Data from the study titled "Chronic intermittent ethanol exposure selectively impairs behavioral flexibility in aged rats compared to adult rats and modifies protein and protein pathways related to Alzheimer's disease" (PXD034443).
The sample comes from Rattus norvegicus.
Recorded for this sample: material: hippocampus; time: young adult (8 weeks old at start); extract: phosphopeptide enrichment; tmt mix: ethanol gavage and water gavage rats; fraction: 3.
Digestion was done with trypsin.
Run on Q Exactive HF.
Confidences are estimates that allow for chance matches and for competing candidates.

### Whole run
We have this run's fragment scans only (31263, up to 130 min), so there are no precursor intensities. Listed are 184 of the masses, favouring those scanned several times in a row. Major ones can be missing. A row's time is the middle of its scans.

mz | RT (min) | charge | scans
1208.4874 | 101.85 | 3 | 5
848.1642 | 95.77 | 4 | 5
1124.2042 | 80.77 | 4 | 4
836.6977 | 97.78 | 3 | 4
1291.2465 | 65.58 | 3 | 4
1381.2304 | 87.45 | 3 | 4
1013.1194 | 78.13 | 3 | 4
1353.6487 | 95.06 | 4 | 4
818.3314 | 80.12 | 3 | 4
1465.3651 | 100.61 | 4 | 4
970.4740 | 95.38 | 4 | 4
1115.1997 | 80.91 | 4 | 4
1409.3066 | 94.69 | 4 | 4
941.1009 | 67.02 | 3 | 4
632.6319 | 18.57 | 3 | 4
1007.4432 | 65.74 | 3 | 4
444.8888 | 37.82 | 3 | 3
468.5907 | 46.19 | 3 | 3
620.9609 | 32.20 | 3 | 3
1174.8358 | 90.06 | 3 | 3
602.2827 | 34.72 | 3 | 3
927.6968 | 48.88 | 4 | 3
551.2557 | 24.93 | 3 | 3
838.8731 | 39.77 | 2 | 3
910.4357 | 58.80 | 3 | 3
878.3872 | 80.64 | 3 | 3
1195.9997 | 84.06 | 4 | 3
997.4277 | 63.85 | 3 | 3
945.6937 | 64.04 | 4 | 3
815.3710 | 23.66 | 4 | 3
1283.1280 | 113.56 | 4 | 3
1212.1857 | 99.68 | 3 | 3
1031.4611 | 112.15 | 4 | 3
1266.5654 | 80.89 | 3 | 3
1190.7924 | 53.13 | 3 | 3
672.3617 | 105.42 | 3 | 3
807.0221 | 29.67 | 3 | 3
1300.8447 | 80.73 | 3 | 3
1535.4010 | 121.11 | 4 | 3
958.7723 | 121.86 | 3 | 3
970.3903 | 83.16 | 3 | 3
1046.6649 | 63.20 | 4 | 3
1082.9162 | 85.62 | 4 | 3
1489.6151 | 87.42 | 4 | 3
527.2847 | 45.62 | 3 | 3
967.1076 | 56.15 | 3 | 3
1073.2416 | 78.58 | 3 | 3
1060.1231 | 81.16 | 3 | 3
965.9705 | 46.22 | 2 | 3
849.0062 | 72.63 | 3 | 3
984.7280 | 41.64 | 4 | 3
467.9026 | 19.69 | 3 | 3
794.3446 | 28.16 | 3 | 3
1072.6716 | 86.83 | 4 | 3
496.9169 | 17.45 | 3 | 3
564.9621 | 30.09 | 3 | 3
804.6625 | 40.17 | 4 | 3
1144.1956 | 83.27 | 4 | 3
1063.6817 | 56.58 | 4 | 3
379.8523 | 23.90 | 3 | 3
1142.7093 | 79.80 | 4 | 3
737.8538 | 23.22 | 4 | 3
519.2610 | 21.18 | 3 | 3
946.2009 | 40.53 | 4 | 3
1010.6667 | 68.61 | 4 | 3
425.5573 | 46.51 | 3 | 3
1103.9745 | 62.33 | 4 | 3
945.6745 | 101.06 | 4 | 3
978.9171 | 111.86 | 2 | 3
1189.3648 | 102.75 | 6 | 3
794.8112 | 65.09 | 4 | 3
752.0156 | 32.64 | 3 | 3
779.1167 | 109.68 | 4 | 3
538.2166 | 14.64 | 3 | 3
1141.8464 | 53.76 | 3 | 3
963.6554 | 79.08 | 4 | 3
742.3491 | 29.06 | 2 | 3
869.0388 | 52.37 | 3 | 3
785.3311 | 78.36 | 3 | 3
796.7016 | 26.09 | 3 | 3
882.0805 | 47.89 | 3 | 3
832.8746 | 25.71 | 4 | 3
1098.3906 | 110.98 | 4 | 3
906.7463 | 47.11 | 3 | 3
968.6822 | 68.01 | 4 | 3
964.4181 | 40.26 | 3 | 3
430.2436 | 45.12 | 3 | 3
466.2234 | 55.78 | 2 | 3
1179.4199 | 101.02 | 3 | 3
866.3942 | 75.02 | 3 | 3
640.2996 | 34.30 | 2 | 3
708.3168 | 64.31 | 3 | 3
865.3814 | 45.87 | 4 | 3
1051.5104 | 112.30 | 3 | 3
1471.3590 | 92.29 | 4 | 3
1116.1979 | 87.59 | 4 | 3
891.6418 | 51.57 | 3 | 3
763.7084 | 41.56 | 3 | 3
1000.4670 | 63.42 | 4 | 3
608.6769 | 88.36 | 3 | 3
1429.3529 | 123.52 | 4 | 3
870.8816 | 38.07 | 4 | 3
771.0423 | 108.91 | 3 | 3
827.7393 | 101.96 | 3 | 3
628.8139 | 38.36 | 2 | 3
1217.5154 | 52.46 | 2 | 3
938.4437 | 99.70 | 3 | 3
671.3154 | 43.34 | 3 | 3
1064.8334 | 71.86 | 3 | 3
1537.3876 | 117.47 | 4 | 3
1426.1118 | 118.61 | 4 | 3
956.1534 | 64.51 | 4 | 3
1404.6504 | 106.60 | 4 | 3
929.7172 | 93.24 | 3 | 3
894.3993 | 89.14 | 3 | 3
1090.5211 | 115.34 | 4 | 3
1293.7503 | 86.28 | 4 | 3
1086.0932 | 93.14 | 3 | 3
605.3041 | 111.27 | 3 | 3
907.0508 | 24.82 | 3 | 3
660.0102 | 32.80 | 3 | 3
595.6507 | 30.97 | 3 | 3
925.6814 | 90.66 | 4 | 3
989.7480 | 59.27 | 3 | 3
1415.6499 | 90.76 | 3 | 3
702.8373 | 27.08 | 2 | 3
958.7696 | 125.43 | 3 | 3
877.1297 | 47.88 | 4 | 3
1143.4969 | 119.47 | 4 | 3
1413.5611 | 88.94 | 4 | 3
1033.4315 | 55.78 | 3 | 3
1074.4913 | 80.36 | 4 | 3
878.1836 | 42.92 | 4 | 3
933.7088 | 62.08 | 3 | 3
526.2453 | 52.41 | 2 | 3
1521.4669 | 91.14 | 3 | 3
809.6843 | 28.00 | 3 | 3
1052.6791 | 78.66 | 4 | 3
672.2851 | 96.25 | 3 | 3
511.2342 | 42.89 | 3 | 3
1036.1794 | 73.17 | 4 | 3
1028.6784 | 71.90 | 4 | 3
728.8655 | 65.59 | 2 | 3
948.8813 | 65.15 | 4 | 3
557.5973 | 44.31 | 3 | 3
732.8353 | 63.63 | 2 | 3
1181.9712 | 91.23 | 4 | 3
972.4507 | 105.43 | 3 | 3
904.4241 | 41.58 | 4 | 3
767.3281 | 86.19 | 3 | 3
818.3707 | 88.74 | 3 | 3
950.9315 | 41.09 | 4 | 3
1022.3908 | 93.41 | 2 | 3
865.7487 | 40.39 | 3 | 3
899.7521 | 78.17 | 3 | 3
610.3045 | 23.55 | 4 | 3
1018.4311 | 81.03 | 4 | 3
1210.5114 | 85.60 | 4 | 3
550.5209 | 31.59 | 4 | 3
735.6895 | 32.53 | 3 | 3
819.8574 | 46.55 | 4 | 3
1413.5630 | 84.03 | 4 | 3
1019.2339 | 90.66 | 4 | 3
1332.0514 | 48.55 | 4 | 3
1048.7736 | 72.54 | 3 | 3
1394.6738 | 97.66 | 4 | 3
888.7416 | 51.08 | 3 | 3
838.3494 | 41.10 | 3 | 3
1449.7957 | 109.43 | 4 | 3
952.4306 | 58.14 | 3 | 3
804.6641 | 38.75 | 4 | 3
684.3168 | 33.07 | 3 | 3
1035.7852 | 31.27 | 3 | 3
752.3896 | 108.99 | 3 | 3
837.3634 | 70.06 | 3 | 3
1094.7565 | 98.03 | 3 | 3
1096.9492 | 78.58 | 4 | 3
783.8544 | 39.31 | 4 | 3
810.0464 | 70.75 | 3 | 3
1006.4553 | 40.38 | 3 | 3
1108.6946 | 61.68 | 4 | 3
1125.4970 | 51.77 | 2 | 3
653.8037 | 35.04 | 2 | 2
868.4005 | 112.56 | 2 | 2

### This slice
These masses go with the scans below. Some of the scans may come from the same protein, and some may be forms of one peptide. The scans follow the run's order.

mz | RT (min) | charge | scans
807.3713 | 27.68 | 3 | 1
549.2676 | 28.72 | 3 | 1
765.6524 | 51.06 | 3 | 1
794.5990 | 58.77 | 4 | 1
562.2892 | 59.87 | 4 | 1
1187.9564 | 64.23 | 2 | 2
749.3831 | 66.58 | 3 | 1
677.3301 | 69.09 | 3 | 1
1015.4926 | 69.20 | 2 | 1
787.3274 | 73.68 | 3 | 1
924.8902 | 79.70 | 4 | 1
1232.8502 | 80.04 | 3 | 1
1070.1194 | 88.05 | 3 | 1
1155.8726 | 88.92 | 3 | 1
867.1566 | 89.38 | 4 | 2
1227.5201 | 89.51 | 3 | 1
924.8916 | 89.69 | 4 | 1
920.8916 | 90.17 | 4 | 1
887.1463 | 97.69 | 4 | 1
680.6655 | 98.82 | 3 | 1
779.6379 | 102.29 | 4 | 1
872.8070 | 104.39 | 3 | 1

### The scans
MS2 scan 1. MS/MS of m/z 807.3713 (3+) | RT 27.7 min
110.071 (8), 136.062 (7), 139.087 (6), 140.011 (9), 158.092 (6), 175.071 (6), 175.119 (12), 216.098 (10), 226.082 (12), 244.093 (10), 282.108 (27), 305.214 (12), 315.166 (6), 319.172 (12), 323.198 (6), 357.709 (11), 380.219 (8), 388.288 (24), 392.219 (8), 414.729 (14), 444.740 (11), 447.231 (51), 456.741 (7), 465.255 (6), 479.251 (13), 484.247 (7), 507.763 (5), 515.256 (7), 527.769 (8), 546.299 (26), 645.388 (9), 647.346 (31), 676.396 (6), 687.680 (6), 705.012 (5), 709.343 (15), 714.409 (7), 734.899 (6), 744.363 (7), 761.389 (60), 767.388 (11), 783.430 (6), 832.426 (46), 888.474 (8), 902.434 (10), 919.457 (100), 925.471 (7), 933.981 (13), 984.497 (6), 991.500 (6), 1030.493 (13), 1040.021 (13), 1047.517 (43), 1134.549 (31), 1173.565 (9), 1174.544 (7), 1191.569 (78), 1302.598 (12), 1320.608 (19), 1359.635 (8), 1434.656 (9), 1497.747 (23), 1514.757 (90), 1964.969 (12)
Top candidate: none found

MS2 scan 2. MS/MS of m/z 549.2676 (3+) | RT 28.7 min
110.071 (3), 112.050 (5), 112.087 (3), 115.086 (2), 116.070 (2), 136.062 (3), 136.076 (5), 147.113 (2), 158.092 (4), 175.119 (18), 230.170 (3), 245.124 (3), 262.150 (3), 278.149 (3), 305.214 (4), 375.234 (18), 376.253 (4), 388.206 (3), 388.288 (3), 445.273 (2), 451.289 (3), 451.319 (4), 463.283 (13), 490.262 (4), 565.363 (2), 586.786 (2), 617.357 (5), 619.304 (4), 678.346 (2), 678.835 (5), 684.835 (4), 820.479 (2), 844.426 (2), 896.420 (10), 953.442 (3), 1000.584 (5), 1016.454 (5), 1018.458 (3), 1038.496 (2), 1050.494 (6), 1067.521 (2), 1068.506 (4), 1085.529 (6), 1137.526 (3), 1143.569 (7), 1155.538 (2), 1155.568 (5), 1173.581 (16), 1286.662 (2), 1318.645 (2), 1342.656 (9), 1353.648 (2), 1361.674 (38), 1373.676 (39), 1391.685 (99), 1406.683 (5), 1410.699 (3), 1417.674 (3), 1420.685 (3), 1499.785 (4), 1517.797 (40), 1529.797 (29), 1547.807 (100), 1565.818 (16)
Top candidate: [+304.2071]-ASPGSS[+79.9663]REDISR - 0.80 or [+304.2071]-ASPGS[+79.9663]SREDISR - 0.15
The site of the modification is ambiguous.
Ion assignments (top candidate):
112.087  imm. R-17
158.092  y1-17
175.119  y1
245.124  y2-17
262.150  y2
305.214  cleaved tag
375.234  y3
376.253  b1
388.206  y6^2
445.273  b2-18
463.283  b2
490.262  y4
586.786  y11-98^2
617.357  b4
619.304  y5
844.426  y7-98
1085.529  y10-98
1173.581  b9-98
1286.662  b10-98

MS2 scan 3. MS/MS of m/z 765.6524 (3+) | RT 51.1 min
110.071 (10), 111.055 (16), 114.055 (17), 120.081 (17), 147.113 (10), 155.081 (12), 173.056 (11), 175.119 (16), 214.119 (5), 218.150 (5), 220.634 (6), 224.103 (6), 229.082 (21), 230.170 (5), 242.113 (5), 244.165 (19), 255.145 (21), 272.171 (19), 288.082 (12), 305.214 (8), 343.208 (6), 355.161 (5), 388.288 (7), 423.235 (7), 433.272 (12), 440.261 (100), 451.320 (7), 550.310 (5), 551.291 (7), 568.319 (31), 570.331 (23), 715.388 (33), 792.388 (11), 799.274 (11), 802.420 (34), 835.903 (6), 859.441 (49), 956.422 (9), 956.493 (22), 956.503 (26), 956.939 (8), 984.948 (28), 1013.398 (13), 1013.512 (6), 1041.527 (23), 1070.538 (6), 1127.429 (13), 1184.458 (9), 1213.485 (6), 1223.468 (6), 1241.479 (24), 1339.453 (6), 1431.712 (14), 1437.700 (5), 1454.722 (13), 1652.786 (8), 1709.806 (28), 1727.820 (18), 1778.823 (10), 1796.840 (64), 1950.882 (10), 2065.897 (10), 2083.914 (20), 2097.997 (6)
Top candidate: [+42.0106]-ADGDS[+79.9663]GSERGGGGGGPGSFQPAPR - 0.90 or [+42.0106]-ADGDSGS[+79.9663]ERGGGGGGPGSFQPAPR - 0.10
The site of the modification is ambiguous.
Ion assignments (top candidate):
114.055  b1
120.081  imm. F
155.081  internal GP
173.056  internal DG
175.119  y1
220.634  y4^2
224.103  internal PGS-18
229.082  b2
242.113  internal PGS
255.145  y2-17
272.171  y2
288.082  internal DGD
343.208  y3
423.235  y4-17
440.261  y4
551.291  y5-17
568.319  y5
715.388  y6
792.388  y17^2
802.420  y7
835.903  y18^2
859.441  y8
956.493  y9
984.948  y22-98^2
1013.398  b11-98
1013.512  y10
1070.538  y11
1127.429  b13-98
1184.458  b14-98
1241.479  b15-98
1339.453  b15
1437.700  y16-17
1454.722  y16
1652.786  y18-18
1709.806  y19-18
1727.820  y19
1796.840  y20-98
2083.914  y23-98

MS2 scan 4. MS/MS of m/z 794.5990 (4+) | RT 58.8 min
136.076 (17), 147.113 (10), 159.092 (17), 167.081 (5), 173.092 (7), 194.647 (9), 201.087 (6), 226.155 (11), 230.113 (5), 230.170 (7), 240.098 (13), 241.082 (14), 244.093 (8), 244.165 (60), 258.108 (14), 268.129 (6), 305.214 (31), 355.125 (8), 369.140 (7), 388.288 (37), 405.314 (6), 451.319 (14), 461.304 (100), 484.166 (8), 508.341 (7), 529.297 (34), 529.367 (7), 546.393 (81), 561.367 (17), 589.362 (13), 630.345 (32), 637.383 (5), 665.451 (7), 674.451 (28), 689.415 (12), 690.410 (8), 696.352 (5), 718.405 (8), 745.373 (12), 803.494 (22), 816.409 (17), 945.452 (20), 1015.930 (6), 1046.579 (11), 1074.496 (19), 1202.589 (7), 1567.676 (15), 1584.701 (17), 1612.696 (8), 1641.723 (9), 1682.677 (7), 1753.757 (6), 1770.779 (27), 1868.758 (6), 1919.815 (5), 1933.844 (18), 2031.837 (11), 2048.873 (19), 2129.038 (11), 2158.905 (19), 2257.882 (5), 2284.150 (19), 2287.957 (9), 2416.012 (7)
Top candidate: no confident match

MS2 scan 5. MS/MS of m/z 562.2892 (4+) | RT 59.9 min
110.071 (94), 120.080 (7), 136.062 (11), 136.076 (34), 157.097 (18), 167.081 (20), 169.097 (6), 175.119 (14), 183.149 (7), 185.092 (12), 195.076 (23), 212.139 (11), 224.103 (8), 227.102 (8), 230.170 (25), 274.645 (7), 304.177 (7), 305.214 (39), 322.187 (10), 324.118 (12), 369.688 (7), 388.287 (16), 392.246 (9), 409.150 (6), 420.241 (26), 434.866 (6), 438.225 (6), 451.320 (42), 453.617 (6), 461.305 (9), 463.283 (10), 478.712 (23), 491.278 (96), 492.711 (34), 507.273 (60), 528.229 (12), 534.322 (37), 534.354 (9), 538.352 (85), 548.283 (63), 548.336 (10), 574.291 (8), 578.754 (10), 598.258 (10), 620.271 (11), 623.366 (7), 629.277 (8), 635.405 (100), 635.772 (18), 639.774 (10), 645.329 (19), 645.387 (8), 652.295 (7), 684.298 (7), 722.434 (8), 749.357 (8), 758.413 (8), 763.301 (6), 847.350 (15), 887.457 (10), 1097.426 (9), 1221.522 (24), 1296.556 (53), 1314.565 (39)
Top candidate: [+304.2071]-SDPY[+79.9663]HATTGPLSPSK[+304.2071] - 0.99
Ion assignments:
110.071  imm. H
136.076  imm. Y
157.097  internal SP-28
167.081  internal SP-18
185.092  internal SP
305.214  cleaved tag
392.246  b1
451.320  y1
492.711  b5^2
507.273  b2
528.229  b6^2
538.352  y2
578.754  b7^2
620.271  b8-18^2
629.277  b8^2
635.405  y3
722.434  y4
847.350  b4
1296.556  b9-18
1314.565  b9

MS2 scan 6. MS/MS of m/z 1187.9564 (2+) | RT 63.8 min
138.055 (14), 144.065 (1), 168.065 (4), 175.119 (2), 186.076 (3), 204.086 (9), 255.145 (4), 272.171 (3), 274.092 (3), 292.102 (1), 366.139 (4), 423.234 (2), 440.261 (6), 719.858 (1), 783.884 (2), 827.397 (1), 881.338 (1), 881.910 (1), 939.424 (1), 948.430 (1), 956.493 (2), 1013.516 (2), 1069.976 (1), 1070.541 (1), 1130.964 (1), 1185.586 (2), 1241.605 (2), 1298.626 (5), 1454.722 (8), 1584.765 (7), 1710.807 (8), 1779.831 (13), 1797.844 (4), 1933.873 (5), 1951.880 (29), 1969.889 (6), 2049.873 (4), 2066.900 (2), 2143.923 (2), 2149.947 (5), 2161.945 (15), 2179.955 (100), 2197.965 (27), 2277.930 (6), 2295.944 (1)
Relative to scan 3, this peptide measures about 79.96 Da heavier. Recurring here: scan 3's y1, y2, y4, y9, y10, y11 and y16.
Top candidate: [+42.0106]-ADGDS[+79.9663]GS[+79.9663]ERGGGGGGPGSFQPAPR - 0.90
Ion assignments:
175.119  y1
255.145  y2-17
272.171  y2
423.234  y4-17
440.261  y4
956.493  y9
1013.516  y10
1070.541  y11
1241.605  y14
1298.626  y15
1454.722  y16

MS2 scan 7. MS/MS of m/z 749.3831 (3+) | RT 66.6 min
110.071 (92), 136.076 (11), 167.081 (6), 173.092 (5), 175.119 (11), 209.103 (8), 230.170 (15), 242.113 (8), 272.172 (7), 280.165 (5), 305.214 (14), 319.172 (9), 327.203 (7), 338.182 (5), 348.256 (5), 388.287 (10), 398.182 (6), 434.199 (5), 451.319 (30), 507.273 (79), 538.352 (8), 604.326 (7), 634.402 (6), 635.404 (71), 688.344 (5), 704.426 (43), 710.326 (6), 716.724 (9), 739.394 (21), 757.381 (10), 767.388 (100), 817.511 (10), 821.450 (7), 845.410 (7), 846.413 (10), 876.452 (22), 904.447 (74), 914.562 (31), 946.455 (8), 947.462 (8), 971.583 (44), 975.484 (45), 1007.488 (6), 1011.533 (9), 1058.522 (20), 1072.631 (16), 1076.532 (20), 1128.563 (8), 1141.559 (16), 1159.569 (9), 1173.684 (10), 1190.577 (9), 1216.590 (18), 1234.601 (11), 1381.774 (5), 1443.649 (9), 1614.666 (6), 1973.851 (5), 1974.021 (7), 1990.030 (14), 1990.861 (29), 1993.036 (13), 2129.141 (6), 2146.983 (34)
The same neutral mass as scan 5, in a different charge state, but 7 min later. A modification may sit on another residue here, which would move the fragments between the two sites. Shared peaks include that scan's b2, y1, y2 and y3.
Top candidate: [+304.2071]-SDPYHATTGPLS[+79.9663]PSK[+304.2071] - 0.99
Ion assignments:
110.071  imm. H
136.076  imm. Y
173.092  internal AT
209.103  internal HA
305.214  cleaved tag
398.182  internal PYH
451.319  y1
507.273  b2
538.352  y2
604.326  b3
635.404  y3
704.426  y4-98
716.724  precursor-98^3
739.394  a4
757.381  b12-98^2
767.388  b4
817.511  y5-98
821.450  y13-98^2
876.452  a5
904.447  b5
914.562  y6-98
971.583  y7-98
975.484  b6
1058.522  b7-18
1072.631  y8-98
1076.532  b7
1159.569  b8-18
1173.684  y9-98
1216.590  b9-18
1234.601  b9
1381.774  y11-98

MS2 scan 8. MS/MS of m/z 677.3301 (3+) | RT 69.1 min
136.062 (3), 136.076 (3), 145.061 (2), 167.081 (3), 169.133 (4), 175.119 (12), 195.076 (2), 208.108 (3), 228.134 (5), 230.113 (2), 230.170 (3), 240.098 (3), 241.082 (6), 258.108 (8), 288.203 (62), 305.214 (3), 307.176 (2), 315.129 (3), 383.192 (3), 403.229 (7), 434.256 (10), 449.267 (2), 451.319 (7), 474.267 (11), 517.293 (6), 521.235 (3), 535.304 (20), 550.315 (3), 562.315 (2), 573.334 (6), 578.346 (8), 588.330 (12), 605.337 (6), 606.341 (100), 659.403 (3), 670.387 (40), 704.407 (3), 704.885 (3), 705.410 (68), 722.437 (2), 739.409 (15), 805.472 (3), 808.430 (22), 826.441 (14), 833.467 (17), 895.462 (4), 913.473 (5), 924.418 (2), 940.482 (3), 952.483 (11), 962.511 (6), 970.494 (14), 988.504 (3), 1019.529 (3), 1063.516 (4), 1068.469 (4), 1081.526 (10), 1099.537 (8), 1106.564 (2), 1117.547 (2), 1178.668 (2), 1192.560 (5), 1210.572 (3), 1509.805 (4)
Top candidate: [+304.2071]-ETAVQEGSSS[+79.9663]PVADIR - 0.98
Ion assignments:
145.061  internal GS
175.119  y1
228.134  internal VQ
230.113  internal QE-28
240.098  internal QE-18
258.108  internal QE
288.203  y2
305.214  cleaved tag
315.129  internal QEG
383.192  internal PVAD
403.229  y3
434.256  b1
474.267  y4
517.293  b2-18
535.304  b2
573.334  y5
578.346  a3
588.330  b3-18
606.341  b3
670.387  y6
705.410  b4
739.409  y7-98
805.472  a5
826.441  y8-98
833.467  b5
913.473  y9-98
924.418  y8
962.511  b6
970.494  y10-98
1019.529  b7
1068.469  y10
1099.537  y11-98
1106.564  b8

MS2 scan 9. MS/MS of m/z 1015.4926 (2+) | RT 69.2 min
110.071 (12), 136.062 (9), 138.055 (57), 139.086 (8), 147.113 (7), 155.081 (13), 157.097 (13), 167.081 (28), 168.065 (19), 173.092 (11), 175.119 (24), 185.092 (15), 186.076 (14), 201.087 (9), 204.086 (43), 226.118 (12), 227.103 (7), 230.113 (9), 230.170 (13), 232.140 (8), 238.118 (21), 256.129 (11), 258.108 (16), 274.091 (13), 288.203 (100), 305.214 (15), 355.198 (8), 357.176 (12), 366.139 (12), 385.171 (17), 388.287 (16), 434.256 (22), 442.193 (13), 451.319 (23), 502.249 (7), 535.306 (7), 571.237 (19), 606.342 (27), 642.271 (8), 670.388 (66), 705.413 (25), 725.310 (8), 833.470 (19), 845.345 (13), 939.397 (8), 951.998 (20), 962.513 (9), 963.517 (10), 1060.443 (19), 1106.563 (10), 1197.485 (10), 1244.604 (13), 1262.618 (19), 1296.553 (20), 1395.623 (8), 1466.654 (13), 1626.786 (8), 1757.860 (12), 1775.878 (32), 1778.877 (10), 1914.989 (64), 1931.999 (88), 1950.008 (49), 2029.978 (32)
The same neutral mass as scan 8, at another charge and at about the same time. Recurring here: scan 8's b3, b4, b5, b6, b8, y1, y2 and y6.
Top candidate: [+304.2071]-ETAVQEGSSS[+79.9663]PVADIR - 0.85 or [+304.2071]-ETAVQEGSS[+79.9663]SPVADIR - 0.15
The site of the modification is ambiguous.
Ion assignments (top candidate):
175.119  y1
288.203  y2
305.214  cleaved tag
357.176  internal VQE
434.256  b1
535.306  b2
606.342  b3
670.388  y6
705.413  b4
833.470  b5
962.513  b6
963.517  b6 iso1
1106.563  b8
1262.618  b10-98
2029.978  precursor

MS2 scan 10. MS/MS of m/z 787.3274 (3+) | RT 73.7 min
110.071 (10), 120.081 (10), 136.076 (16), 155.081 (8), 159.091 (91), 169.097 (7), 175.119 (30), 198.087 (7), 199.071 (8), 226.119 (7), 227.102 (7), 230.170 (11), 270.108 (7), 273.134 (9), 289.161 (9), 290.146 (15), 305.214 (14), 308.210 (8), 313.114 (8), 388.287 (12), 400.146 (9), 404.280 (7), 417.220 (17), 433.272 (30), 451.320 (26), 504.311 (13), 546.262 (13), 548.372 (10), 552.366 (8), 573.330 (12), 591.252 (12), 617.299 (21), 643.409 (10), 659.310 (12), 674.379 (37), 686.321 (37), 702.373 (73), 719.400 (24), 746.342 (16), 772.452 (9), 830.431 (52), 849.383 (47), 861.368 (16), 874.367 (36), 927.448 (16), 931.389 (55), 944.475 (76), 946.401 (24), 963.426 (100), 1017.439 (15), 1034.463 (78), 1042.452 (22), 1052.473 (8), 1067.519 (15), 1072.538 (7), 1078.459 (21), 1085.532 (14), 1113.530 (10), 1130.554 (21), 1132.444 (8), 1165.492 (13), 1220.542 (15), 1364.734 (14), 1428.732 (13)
Top candidate: [+304.2071]-QAS[+79.9663]EQNWANYS[+79.9663]AEQNR - 0.99
Ion assignments:
136.076  imm. Y
159.091  imm. W
175.119  y1
289.161  y2
305.214  cleaved tag
417.220  y3
433.272  b1
504.311  b2
546.262  y4
573.330  b3-98
617.299  y5
686.321  y6-98
702.373  b4-98
830.431  b5-98
849.383  y7-98
944.475  b6-98
963.426  y8-98
1034.463  y9-98
1042.452  b6
1130.554  b7-98
1132.444  y9
1220.542  y10-98

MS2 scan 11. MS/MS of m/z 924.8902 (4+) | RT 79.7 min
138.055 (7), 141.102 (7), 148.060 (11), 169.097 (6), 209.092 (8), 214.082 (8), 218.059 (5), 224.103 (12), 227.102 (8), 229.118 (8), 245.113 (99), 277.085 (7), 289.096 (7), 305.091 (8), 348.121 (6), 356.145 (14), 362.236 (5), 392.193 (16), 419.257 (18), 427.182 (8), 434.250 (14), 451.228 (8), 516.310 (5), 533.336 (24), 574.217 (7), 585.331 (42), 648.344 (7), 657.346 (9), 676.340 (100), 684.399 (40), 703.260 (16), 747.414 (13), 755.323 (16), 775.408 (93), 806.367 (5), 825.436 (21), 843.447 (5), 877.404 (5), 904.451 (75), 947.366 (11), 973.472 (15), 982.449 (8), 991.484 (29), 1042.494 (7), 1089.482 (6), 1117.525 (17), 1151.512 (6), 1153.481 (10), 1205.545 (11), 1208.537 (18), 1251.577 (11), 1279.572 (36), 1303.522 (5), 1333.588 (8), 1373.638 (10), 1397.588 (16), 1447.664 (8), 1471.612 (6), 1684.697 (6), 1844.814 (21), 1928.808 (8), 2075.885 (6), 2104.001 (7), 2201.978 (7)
Top candidate: [+304.2071]-GGPC[+57.0215]VESC[+57.0215]GAPAPGS[+79.9663]PPRT[+79.9663]PPQQPEEAM[+15.9949]EPE - 0.99
Ion assignments:
141.102  internal AP-28
148.060  y1
169.097  internal AP
218.059  internal C[+57.0215]G
227.102  y2-18
229.118  internal VE
245.113  y2
277.085  internal M[+15.9949]E
289.096  internal C[+57.0215]GA
305.091  internal SC[+57.0215]G
348.121  internal EAM[+15.9949]
356.145  y3-18
362.236  b1
419.257  b2
427.182  internal PEEA
451.228  internal PPQQ
516.310  b3
574.217  y5-18
648.344  a4
676.340  b4
703.260  y6-18
747.414  a5
775.408  b5
904.451  b6
947.366  y8
973.472  b7-18
991.484  b7
1151.512  b8
1208.537  b9
1251.577  a10
1279.572  b10
1333.588  y12-64
1397.588  y12
1447.664  b12
1928.808  y16
2201.978  b19-98

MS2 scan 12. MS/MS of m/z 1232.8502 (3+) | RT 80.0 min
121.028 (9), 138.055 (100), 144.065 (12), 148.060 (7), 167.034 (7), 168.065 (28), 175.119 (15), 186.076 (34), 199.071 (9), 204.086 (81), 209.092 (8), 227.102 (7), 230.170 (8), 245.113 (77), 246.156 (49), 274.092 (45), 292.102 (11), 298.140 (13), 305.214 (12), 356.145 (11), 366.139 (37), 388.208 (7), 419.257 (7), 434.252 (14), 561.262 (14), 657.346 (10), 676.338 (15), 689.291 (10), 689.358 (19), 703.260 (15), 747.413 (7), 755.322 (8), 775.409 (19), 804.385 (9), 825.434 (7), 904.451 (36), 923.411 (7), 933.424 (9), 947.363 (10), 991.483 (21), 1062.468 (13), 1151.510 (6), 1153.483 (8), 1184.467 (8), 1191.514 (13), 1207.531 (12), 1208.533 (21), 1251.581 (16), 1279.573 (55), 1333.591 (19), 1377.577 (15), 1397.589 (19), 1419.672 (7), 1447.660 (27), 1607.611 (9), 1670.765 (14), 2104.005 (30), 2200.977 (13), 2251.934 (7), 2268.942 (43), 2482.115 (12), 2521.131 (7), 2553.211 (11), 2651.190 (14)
The same neutral mass as scan 11, in a different charge state and at about the same time. Shared peaks include scan 11's b8, b9, b10, b12, y1, y2, y8 and y12.
Top candidate: [+304.2071]-GGPC[+57.0215]VESC[+57.0215]GAPAPGS[+79.9663]PPRT[+79.9663]PPQQPEEAM[+15.9949]EPE - 0.90
Ion assignments:
148.060  y1
227.102  y2-18
245.113  y2
305.214  cleaved tag
356.145  y3-18
419.257  b2
676.338  b4
703.260  y6-18
747.413  a5
775.409  b5
904.451  b6
947.363  y8
991.483  b7
1151.510  b8
1208.533  b9
1251.581  a10
1279.573  b10
1333.591  y12-64
1397.589  y12
1419.672  a12
1447.660  b12
1670.765  b15-98

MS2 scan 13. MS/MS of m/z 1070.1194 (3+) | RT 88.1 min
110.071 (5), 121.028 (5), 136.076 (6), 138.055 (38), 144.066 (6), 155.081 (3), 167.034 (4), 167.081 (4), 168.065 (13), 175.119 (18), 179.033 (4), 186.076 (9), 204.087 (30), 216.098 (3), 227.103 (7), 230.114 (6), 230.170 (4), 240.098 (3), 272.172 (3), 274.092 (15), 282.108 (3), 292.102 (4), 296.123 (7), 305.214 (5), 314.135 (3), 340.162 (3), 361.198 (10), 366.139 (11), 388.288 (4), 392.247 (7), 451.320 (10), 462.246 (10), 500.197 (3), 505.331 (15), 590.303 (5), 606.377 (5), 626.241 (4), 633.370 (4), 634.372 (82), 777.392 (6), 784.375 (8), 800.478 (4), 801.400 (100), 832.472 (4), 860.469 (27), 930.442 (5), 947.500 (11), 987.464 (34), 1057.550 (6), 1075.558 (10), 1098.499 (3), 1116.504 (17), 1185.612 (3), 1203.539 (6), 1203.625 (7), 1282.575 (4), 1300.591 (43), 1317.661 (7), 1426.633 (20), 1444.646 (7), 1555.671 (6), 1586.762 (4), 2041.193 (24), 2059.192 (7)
Top candidate: [+304.2071]-SLEPESQQNS[+79.9663]AEGS[+79.9663]PSEGEPNQTWR - 0.99
Ion assignments:
175.119  y1
216.098  internal SQ
227.103  internal EP
230.114  internal QT
296.123  internal PES-18
305.214  cleaved tag
314.135  internal PES
340.162  internal PNQ
361.198  y2
392.247  b1
462.246  y3
500.197  internal PSEGE
505.331  b2
590.303  y4
606.377  a3
634.372  b3
784.375  y6-17
801.400  y6
832.472  a5
860.469  b5
930.442  y7
947.500  b6
987.464  y8
1057.550  b7-18
1075.558  b7
1098.499  y9-18
1116.504  y9
1185.612  b8-18
1203.539  y10
1203.625  b8
1282.575  y11-18
1300.591  y11
1317.661  b9
1426.633  y13-98
1586.762  b12-98

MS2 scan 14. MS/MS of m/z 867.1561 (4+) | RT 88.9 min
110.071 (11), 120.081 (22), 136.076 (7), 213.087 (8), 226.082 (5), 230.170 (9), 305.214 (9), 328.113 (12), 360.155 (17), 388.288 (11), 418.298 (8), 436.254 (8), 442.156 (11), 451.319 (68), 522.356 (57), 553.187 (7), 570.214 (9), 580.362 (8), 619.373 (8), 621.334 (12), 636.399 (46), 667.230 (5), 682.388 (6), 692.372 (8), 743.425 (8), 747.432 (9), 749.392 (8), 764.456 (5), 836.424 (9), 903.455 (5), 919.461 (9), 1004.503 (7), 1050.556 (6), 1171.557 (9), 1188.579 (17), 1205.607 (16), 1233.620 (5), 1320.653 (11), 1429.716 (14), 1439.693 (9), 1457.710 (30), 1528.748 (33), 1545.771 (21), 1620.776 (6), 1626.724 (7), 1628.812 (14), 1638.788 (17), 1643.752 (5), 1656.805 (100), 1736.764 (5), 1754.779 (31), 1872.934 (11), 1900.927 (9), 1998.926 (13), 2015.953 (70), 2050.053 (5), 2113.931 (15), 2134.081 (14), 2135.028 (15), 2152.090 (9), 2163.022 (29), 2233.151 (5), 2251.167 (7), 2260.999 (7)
Top candidate: [+304.2071]-MGQAGSTIS[+79.9663]NSHAQPFDFPDDNQNAK[+304.2071] - 0.70 or [+304.2071]-MGQAGSTISNS[+79.9663]HAQPFDFPDDNQNAK[+304.2071] - 0.20 or [+304.2071]-MGQAGST[+79.9663]ISNSHAQPFDFPDDNQNAK[+304.2071] - 0.05
The site of the modification is ambiguous.
Ion assignments (top candidate):
110.071  imm. H
120.081  imm. F
213.087  internal PD
305.214  cleaved tag
328.113  internal PDD
360.155  internal PFD
436.254  b1
442.156  internal PDDN
451.319  y1
522.356  y2
570.214  internal PDDNQ
619.373  y3-17
621.334  b3
636.399  y3
692.372  b4
747.432  y4-17
749.392  b5
764.456  y4
836.424  b6
919.461  b7-18
1050.556  b8
1188.579  y8-17
1205.607  y8
1233.620  b10-98
1320.653  b11-98
1457.710  b12-98
1528.748  b13-98
1626.724  b13
1656.805  b14-98
1736.764  b14-18
1754.779  b14
1900.927  b16-98
2015.953  b17-98
2113.931  b17
2163.022  b18-98
2260.999  b18

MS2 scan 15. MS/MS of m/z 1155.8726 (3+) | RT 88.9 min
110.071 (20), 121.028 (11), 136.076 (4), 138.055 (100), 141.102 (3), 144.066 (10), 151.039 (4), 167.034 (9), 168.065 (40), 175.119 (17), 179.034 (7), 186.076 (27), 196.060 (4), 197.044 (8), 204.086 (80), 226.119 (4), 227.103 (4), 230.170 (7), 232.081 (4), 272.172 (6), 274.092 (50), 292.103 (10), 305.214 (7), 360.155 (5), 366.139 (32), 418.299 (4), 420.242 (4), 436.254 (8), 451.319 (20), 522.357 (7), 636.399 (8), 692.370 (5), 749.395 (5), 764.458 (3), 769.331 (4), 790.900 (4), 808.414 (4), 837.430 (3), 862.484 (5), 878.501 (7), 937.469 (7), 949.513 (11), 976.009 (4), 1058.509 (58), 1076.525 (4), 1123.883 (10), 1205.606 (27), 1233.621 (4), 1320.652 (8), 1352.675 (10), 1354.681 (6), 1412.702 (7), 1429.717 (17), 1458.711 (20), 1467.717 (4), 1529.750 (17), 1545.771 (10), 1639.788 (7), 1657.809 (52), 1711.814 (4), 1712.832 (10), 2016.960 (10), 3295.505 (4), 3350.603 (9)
Top candidate: [+304.2071]-MGQAGSTIS[+79.9663]NSHAQPFDFPDDNQNAK[+304.2071] - 0.65 or [+304.2071]-MGQAGSTISNS[+79.9663]HAQPFDFPDDNQNAK[+304.2071] - 0.25 or [+304.2071]-MGQAGS[+79.9663]TISNSHAQPFDFPDDNQNAK[+304.2071] - 0.10
The site of the modification is ambiguous.
Ion assignments (top candidate):
110.071  imm. H
305.214  cleaved tag
436.254  b1
451.319  y1
522.357  y2
636.399  y3
692.370  b4
749.395  b5
764.458  y4
878.501  y5
937.469  b7
1205.606  y8
1233.621  b10-98
1320.652  b11-98
1352.675  y9
1711.814  y12

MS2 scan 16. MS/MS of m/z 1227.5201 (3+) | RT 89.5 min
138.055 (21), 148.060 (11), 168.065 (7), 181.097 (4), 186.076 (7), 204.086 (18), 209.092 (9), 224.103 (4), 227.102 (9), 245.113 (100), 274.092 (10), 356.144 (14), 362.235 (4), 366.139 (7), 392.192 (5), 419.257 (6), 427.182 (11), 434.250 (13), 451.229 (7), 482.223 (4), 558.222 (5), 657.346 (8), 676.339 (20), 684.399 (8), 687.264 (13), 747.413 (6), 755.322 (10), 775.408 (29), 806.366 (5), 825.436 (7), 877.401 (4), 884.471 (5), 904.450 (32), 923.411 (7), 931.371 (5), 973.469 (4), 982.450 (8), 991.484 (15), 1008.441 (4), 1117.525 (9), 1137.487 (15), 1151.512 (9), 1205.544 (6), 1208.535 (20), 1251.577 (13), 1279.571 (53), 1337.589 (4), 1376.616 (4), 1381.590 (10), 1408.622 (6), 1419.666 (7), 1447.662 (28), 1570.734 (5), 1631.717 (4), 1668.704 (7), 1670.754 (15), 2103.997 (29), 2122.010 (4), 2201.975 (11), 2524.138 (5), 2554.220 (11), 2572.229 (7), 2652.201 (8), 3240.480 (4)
Compared with scan 12, this peptide measures about 15.99 Da lighter. The peaks in common include that scan's b6, b7, b8, b9, b10, b12, y1 and y2. Shifted by that mass: that scan's y8 to 931.371, y12 to 1381.590.
Top candidate: [+304.2071]-GGPC[+57.0215]VESC[+57.0215]GAPAPGS[+79.9663]PPRT[+79.9663]PPQQPEEAMEPE - 0.99
Ion assignments:
148.060  y1
227.102  y2-18
245.113  y2
356.144  y3-18
362.235  b1
419.257  b2
427.182  internal PEEA
451.229  internal PPQQ
558.222  y5-18
676.339  b4
687.264  y6-18
747.413  a5
775.408  b5
904.450  b6
931.371  y8
973.469  b7-18
991.484  b7
1151.512  b8
1208.535  b9
1251.577  a10
1279.571  b10
1376.616  b11
1381.590  y12
1419.666  a12
1447.662  b12
1670.754  b15-98
2201.975  b19-98
2524.138  b22-98
2652.201  b23-98

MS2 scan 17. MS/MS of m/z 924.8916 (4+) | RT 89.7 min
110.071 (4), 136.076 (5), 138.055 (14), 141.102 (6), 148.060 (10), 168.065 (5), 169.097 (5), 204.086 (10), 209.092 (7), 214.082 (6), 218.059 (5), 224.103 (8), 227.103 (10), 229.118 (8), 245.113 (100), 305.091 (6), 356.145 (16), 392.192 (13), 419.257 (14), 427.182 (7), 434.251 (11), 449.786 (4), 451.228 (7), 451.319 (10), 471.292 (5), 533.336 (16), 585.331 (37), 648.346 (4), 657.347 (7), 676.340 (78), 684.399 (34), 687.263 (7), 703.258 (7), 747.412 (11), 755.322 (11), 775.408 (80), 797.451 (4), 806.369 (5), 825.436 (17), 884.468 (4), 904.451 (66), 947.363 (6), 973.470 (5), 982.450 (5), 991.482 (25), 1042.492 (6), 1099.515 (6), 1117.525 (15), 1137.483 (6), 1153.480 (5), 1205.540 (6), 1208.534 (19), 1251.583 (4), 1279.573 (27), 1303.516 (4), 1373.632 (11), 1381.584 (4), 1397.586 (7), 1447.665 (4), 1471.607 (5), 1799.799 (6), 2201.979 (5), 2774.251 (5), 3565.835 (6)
Same precursor as scan 11, but 10 min later. Recurring here: scan 11's b7, b9, b10, b12, y1, y2, y8 and y12.
Top candidate: [+304.2071]-GGPC[+57.0215]VESC[+57.0215]GAPAPGS[+79.9663]PPRT[+79.9663]PPQQPEEAM[+15.9949]EPE - 0.90
Ion assignments:
141.102  internal AP-28
148.060  y1
169.097  internal AP
218.059  internal C[+57.0215]G
227.103  y2-18
229.118  internal VE
245.113  y2
305.091  internal SC[+57.0215]G
356.145  y3-18
419.257  b2
427.182  internal PEEA
451.228  internal PPQQ
648.346  a4
676.340  b4
703.258  y6-18
747.412  a5
775.408  b5
904.451  b6
947.363  y8
973.470  b7-18
991.482  b7
1208.534  b9
1251.583  a10
1279.573  b10
1397.586  y12
1447.665  b12
2201.979  b19-98

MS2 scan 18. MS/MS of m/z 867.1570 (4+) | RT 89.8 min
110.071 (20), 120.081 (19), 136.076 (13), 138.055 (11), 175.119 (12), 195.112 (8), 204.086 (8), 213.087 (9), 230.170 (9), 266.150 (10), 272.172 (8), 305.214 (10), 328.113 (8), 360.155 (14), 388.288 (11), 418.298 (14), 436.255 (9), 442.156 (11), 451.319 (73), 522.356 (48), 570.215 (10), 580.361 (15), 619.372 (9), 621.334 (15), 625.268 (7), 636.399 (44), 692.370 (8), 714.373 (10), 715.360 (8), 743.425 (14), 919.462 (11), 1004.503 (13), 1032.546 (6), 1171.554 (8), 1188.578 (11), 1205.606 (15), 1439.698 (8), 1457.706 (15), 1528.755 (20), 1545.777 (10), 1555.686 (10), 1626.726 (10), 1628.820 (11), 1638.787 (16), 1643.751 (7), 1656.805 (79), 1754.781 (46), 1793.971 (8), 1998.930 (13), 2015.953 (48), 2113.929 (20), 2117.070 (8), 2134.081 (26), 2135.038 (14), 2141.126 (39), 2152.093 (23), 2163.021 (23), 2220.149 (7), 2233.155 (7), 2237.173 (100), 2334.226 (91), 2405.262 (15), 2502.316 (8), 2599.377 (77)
Top candidate: [+304.2071]-MGQAGS[+79.9663]TISNSHAQPFDFPDDNQNAK[+304.2071] - 0.75 or [+304.2071]-MGQAGST[+79.9663]ISNSHAQPFDFPDDNQNAK[+304.2071] - 0.15 or [+304.2071]-MGQAGSTIS[+79.9663]NSHAQPFDFPDDNQNAK[+304.2071] - 0.05
The site of the modification is ambiguous.
Ion assignments (top candidate):
110.071  imm. H
120.081  imm. F
213.087  internal PD
305.214  cleaved tag
328.113  internal PDD
360.155  internal PFD
436.255  b1
442.156  internal PDDN
451.319  y1
522.356  y2
570.215  internal PDDNQ
619.372  y3-17
621.334  b3
636.399  y3
692.370  b4
919.462  b7-98
1032.546  b8-98
1188.578  y8-17
1205.606  y8
1457.706  b12-98
1528.755  b13-98
1555.686  b12
1626.726  b13
1656.805  b14-98
1754.781  b14
2015.953  b17-98
2113.929  b17
2163.021  b18-98

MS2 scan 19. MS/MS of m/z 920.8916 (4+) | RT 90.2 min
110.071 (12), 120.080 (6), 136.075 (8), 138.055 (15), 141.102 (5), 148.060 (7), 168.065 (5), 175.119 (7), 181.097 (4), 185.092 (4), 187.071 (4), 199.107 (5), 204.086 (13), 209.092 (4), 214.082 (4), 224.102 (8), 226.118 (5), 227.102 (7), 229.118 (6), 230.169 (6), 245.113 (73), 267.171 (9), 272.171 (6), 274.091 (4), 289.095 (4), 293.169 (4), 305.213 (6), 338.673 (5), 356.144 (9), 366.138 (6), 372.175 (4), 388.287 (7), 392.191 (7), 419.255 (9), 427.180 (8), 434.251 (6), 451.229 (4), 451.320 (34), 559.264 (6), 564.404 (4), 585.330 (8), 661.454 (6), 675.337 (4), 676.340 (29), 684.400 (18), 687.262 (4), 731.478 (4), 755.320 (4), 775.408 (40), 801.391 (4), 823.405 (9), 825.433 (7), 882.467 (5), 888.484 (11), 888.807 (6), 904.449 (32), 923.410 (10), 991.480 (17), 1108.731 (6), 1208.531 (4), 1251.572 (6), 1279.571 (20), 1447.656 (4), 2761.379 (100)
Same neutral mass as scan 16, at another charge. The peaks in common include scan 16's b5, b6, b7, b9, b10, b12, y1 and y2.
Top candidate: [+304.2071]-GGPC[+57.0215]VESC[+57.0215]GAPAPGS[+79.9663]PPRT[+79.9663]PPQQPEEAMEPE - 0.90
Ion assignments:
148.060  y1
226.118  internal GAP
227.102  y2-18
245.113  y2
289.095  internal C[+57.0215]GA
305.213  cleaved tag
356.144  y3-18
419.255  b2
427.180  internal PEEA
451.229  internal PPQQ
676.340  b4
687.262  y6-18
775.408  b5
904.449  b6
991.480  b7
1208.531  b9
1251.572  a10
1279.571  b10
1447.656  b12

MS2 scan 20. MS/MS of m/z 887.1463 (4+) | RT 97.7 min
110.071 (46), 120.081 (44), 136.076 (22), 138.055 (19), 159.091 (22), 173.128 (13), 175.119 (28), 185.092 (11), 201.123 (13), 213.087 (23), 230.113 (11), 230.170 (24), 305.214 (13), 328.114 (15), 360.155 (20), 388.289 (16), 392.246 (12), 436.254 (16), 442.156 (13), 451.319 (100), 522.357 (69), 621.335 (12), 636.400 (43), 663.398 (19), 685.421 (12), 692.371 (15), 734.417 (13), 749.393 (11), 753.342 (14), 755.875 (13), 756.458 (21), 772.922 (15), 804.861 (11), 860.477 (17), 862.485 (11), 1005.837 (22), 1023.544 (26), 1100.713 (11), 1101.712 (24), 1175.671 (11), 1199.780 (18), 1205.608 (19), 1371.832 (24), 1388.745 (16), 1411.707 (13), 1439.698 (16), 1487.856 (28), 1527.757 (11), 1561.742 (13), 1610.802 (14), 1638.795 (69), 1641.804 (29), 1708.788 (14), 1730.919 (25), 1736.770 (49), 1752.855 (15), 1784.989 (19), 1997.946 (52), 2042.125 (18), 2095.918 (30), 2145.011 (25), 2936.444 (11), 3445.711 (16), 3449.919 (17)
Top candidate: [+304.2071]-MGQAGS[+79.9663]TISNS[+79.9663]HAQPFDFPDDNQNAK[+304.2071] - 0.25 or [+304.2071]-MGQAGS[+79.9663]TIS[+79.9663]NSHAQPFDFPDDNQNAK[+304.2071] - 0.25 or [+304.2071]-MGQAGS[+79.9663]T[+79.9663]ISNSHAQPFDFPDDNQNAK[+304.2071] - 0.20 or [+304.2071]-MGQAGST[+79.9663]ISNS[+79.9663]HAQPFDFPDDNQNAK[+304.2071] - 0.10 or other - 0.20
The site of the modification is ambiguous.
Ion assignments (top candidate):
110.071  imm. H
120.081  imm. F
305.214  cleaved tag
328.114  internal PDD
360.155  internal PFD
436.254  b1
442.156  internal PDDN
451.319  y1
522.357  y2
621.335  b3
636.400  y3
692.371  b4
749.393  b5
804.861  b13-98^2
1205.608  y8
1736.770  b14-98
2095.918  b17-98

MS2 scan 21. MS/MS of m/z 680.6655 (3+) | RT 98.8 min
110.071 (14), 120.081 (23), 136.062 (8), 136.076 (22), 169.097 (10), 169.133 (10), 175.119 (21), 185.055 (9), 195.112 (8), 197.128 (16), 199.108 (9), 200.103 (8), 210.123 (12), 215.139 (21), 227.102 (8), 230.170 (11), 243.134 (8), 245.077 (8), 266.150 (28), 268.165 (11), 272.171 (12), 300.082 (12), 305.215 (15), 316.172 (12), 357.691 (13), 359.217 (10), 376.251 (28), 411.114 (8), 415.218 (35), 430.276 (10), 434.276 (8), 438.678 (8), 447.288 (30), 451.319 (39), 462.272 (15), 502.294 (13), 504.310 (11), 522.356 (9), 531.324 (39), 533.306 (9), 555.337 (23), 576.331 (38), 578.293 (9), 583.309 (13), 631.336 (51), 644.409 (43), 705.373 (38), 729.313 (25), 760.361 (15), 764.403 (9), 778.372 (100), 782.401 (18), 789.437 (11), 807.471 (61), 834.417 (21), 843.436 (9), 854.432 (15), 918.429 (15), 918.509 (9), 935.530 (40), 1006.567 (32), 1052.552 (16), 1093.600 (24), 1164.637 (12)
Top candidate: [+304.2071]-AS[+79.9663]GEM[+15.9949]ASAQYITAALR - 0.99
Ion assignments:
136.076  imm. Y
175.119  y1
197.128  internal IT-18
200.103  internal AQ
215.139  internal IT
305.215  cleaved tag
376.251  b1
430.276  y4
502.294  b3-98
531.324  y5
631.336  b4-98
644.409  y6
729.313  b4
778.372  b5-98
807.471  y7
918.509  y8-17
935.530  y8
1006.567  y9
1093.600  y10
1164.637  y11

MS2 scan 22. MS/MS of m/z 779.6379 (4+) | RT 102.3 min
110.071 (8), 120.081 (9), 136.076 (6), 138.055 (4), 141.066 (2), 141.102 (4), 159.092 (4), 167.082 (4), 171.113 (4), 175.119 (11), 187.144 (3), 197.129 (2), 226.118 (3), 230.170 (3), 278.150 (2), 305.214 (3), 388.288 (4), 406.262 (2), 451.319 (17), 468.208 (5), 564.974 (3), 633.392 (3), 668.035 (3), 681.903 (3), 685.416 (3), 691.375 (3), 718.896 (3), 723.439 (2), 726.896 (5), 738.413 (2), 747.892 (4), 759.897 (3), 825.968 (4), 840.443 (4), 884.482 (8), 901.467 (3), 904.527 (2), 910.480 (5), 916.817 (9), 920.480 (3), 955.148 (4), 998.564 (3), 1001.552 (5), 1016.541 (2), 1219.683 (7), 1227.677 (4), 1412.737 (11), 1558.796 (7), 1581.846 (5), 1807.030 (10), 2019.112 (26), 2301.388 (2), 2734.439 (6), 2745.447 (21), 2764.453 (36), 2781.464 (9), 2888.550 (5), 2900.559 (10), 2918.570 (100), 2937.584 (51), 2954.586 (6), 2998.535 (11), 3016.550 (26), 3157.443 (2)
Top candidate: [+304.2071]-SS[+79.9663]SLGNS[+79.9663]PDRGPLRPFVPEQELLR - 0.35 or [+304.2071]-S[+79.9663]SSLGNS[+79.9663]PDRGPLRPFVPEQELLR - 0.25 or [+304.2071]-SSS[+79.9663]LGNS[+79.9663]PDRGPLRPFVPEQELLR - 0.20 or other - 0.20
The site of the modification is ambiguous.
Ion assignments (top candidate):
120.081  imm. F
175.119  y1
305.214  cleaved tag
825.968  y14^2
884.482  y7
1001.552  y17-17^2
1227.677  y10
1807.030  y15
2019.112  y17

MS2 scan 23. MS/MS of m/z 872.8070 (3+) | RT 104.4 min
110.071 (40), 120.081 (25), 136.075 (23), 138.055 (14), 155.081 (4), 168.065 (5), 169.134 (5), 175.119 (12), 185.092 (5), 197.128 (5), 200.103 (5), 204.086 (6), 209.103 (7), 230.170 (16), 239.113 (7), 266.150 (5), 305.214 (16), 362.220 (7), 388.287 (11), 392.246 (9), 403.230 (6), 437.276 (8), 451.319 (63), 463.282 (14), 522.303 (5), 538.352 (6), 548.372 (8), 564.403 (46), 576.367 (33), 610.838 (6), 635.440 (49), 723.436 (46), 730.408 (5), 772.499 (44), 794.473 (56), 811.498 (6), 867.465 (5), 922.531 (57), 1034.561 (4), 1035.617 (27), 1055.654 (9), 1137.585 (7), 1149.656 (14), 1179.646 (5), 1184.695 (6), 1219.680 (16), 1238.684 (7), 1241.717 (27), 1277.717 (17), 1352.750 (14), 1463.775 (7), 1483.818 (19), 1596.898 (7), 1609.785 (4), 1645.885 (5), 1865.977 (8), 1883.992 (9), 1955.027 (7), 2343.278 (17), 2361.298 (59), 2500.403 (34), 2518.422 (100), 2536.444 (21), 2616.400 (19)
Top candidate: [+304.2071]-SALFAQINQGES[+79.9663]ITHALK[+304.2071] - 0.95
Ion assignments:
110.071  imm. H
120.081  imm. F
200.103  internal AQ
209.103  internal HA
239.113  internal TH
305.214  cleaved tag
392.246  b1
437.276  y5^2
451.319  y1
463.282  b2
548.372  a3
564.403  y2
576.367  b3
635.440  y3
723.436  b4
772.499  y4
794.473  b5
922.531  b6
1034.561  b17-98^2
1035.617  b7
1055.654  y7-98
1149.656  b8
1184.695  y8-98
1241.717  y9-98
1277.717  b9
1463.775  b11
1483.818  y11-98
1596.898  y12-98
1645.885  b13-98
1883.992  b15-98
1955.027  b16-98
2616.400  precursor

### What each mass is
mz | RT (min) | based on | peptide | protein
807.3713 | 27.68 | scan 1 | unlabelled | -
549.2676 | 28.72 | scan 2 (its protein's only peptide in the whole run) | [+304.2071]-ASPGSS[+79.9663]REDISR (site uncertain) | Nsmf (rests on one peptide)
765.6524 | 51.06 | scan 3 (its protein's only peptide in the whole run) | [+42.0106]-ADGDS[+79.9663]GSERGGGGGGPGSFQPAPR (site uncertain) | Purine rich element binding protein B (A0A8I5ZNK4) (rests on one peptide)
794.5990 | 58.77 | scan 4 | unlabelled | -
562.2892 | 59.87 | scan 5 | [+304.2071]-SDPY[+79.9663]HATTGPLSPSK[+304.2071] | Gja1
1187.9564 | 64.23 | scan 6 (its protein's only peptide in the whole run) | [+42.0106]-ADGDS[+79.9663]GS[+79.9663]ERGGGGGGPGSFQPAPR | Purine rich element binding protein B (A0A8I5ZNK4) (rests on one peptide)
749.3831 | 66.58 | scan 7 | [+304.2071]-SDPYHATTGPLS[+79.9663]PSK[+304.2071] | Gja1
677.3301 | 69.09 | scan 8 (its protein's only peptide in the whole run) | [+304.2071]-ETAVQEGSSS[+79.9663]PVADIR | Mdc1 (rests on one peptide)
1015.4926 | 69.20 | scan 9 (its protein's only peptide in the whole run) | [+304.2071]-ETAVQEGSSS[+79.9663]PVADIR (site uncertain) | Mdc1 (rests on one peptide)
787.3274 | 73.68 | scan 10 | [+304.2071]-QAS[+79.9663]EQNWANYS[+79.9663]AEQNR | Gja1
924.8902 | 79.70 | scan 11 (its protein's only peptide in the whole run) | [+304.2071]-GGPC[+57.0215]VESC[+57.0215]GAPAPGS[+79.9663]PPRT[+79.9663]PPQQPEEAM[+15.9949]EPE | Camkk2 (rests on one peptide)
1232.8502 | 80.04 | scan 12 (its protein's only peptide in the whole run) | [+304.2071]-GGPC[+57.0215]VESC[+57.0215]GAPAPGS[+79.9663]PPRT[+79.9663]PPQQPEEAM[+15.9949]EPE | Camkk2 (rests on one peptide)
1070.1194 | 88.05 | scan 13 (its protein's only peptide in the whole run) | [+304.2071]-SLEPESQQNS[+79.9663]AEGS[+79.9663]PSEGEPNQTWR | Hid1 (rests on one peptide)
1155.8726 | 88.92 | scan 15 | [+304.2071]-MGQAGSTIS[+79.9663]NSHAQPFDFPDDNQNAK[+304.2071] (site uncertain) | Gja1
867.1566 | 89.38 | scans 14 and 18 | [+304.2071]-MGQAGS[+79.9663]TISNSHAQPFDFPDDNQNAK[+304.2071] (site uncertain) | Gja1
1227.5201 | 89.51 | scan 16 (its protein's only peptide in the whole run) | [+304.2071]-GGPC[+57.0215]VESC[+57.0215]GAPAPGS[+79.9663]PPRT[+79.9663]PPQQPEEAMEPE | Camkk2 (rests on one peptide)
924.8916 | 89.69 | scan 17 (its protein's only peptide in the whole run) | [+304.2071]-GGPC[+57.0215]VESC[+57.0215]GAPAPGS[+79.9663]PPRT[+79.9663]PPQQPEEAM[+15.9949]EPE | Camkk2 (rests on one peptide)
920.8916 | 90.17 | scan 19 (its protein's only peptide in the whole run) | [+304.2071]-GGPC[+57.0215]VESC[+57.0215]GAPAPGS[+79.9663]PPRT[+79.9663]PPQQPEEAMEPE | Camkk2 (rests on one peptide)
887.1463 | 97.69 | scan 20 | [+304.2071]-MGQAGS[+79.9663]TISNS[+79.9663]HAQPFDFPDDNQNAK[+304.2071] (only a guess) | Gja1, if the peptide is right
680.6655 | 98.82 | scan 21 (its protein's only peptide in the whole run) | [+304.2071]-AS[+79.9663]GEM[+15.9949]ASAQYITAALR | Usp14 (rests on one peptide)
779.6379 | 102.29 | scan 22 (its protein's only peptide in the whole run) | [+304.2071]-SS[+79.9663]SLGNS[+79.9663]PDRGPLRPFVPEQELLR (only a guess) | Atat1, if the peptide is right (rests on one peptide)
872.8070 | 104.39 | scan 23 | [+304.2071]-SALFAQINQGES[+79.9663]ITHALK[+304.2071] | Cap1

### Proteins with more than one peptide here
- Scans 5, 7, 10, 14, 15 and 18: 3 peptides of Gap junction alpha-1 protein (Gja1, P08050). These scans cover residues 244-258 and 304-345 of its 382 residues. Scan 20 may belong here too.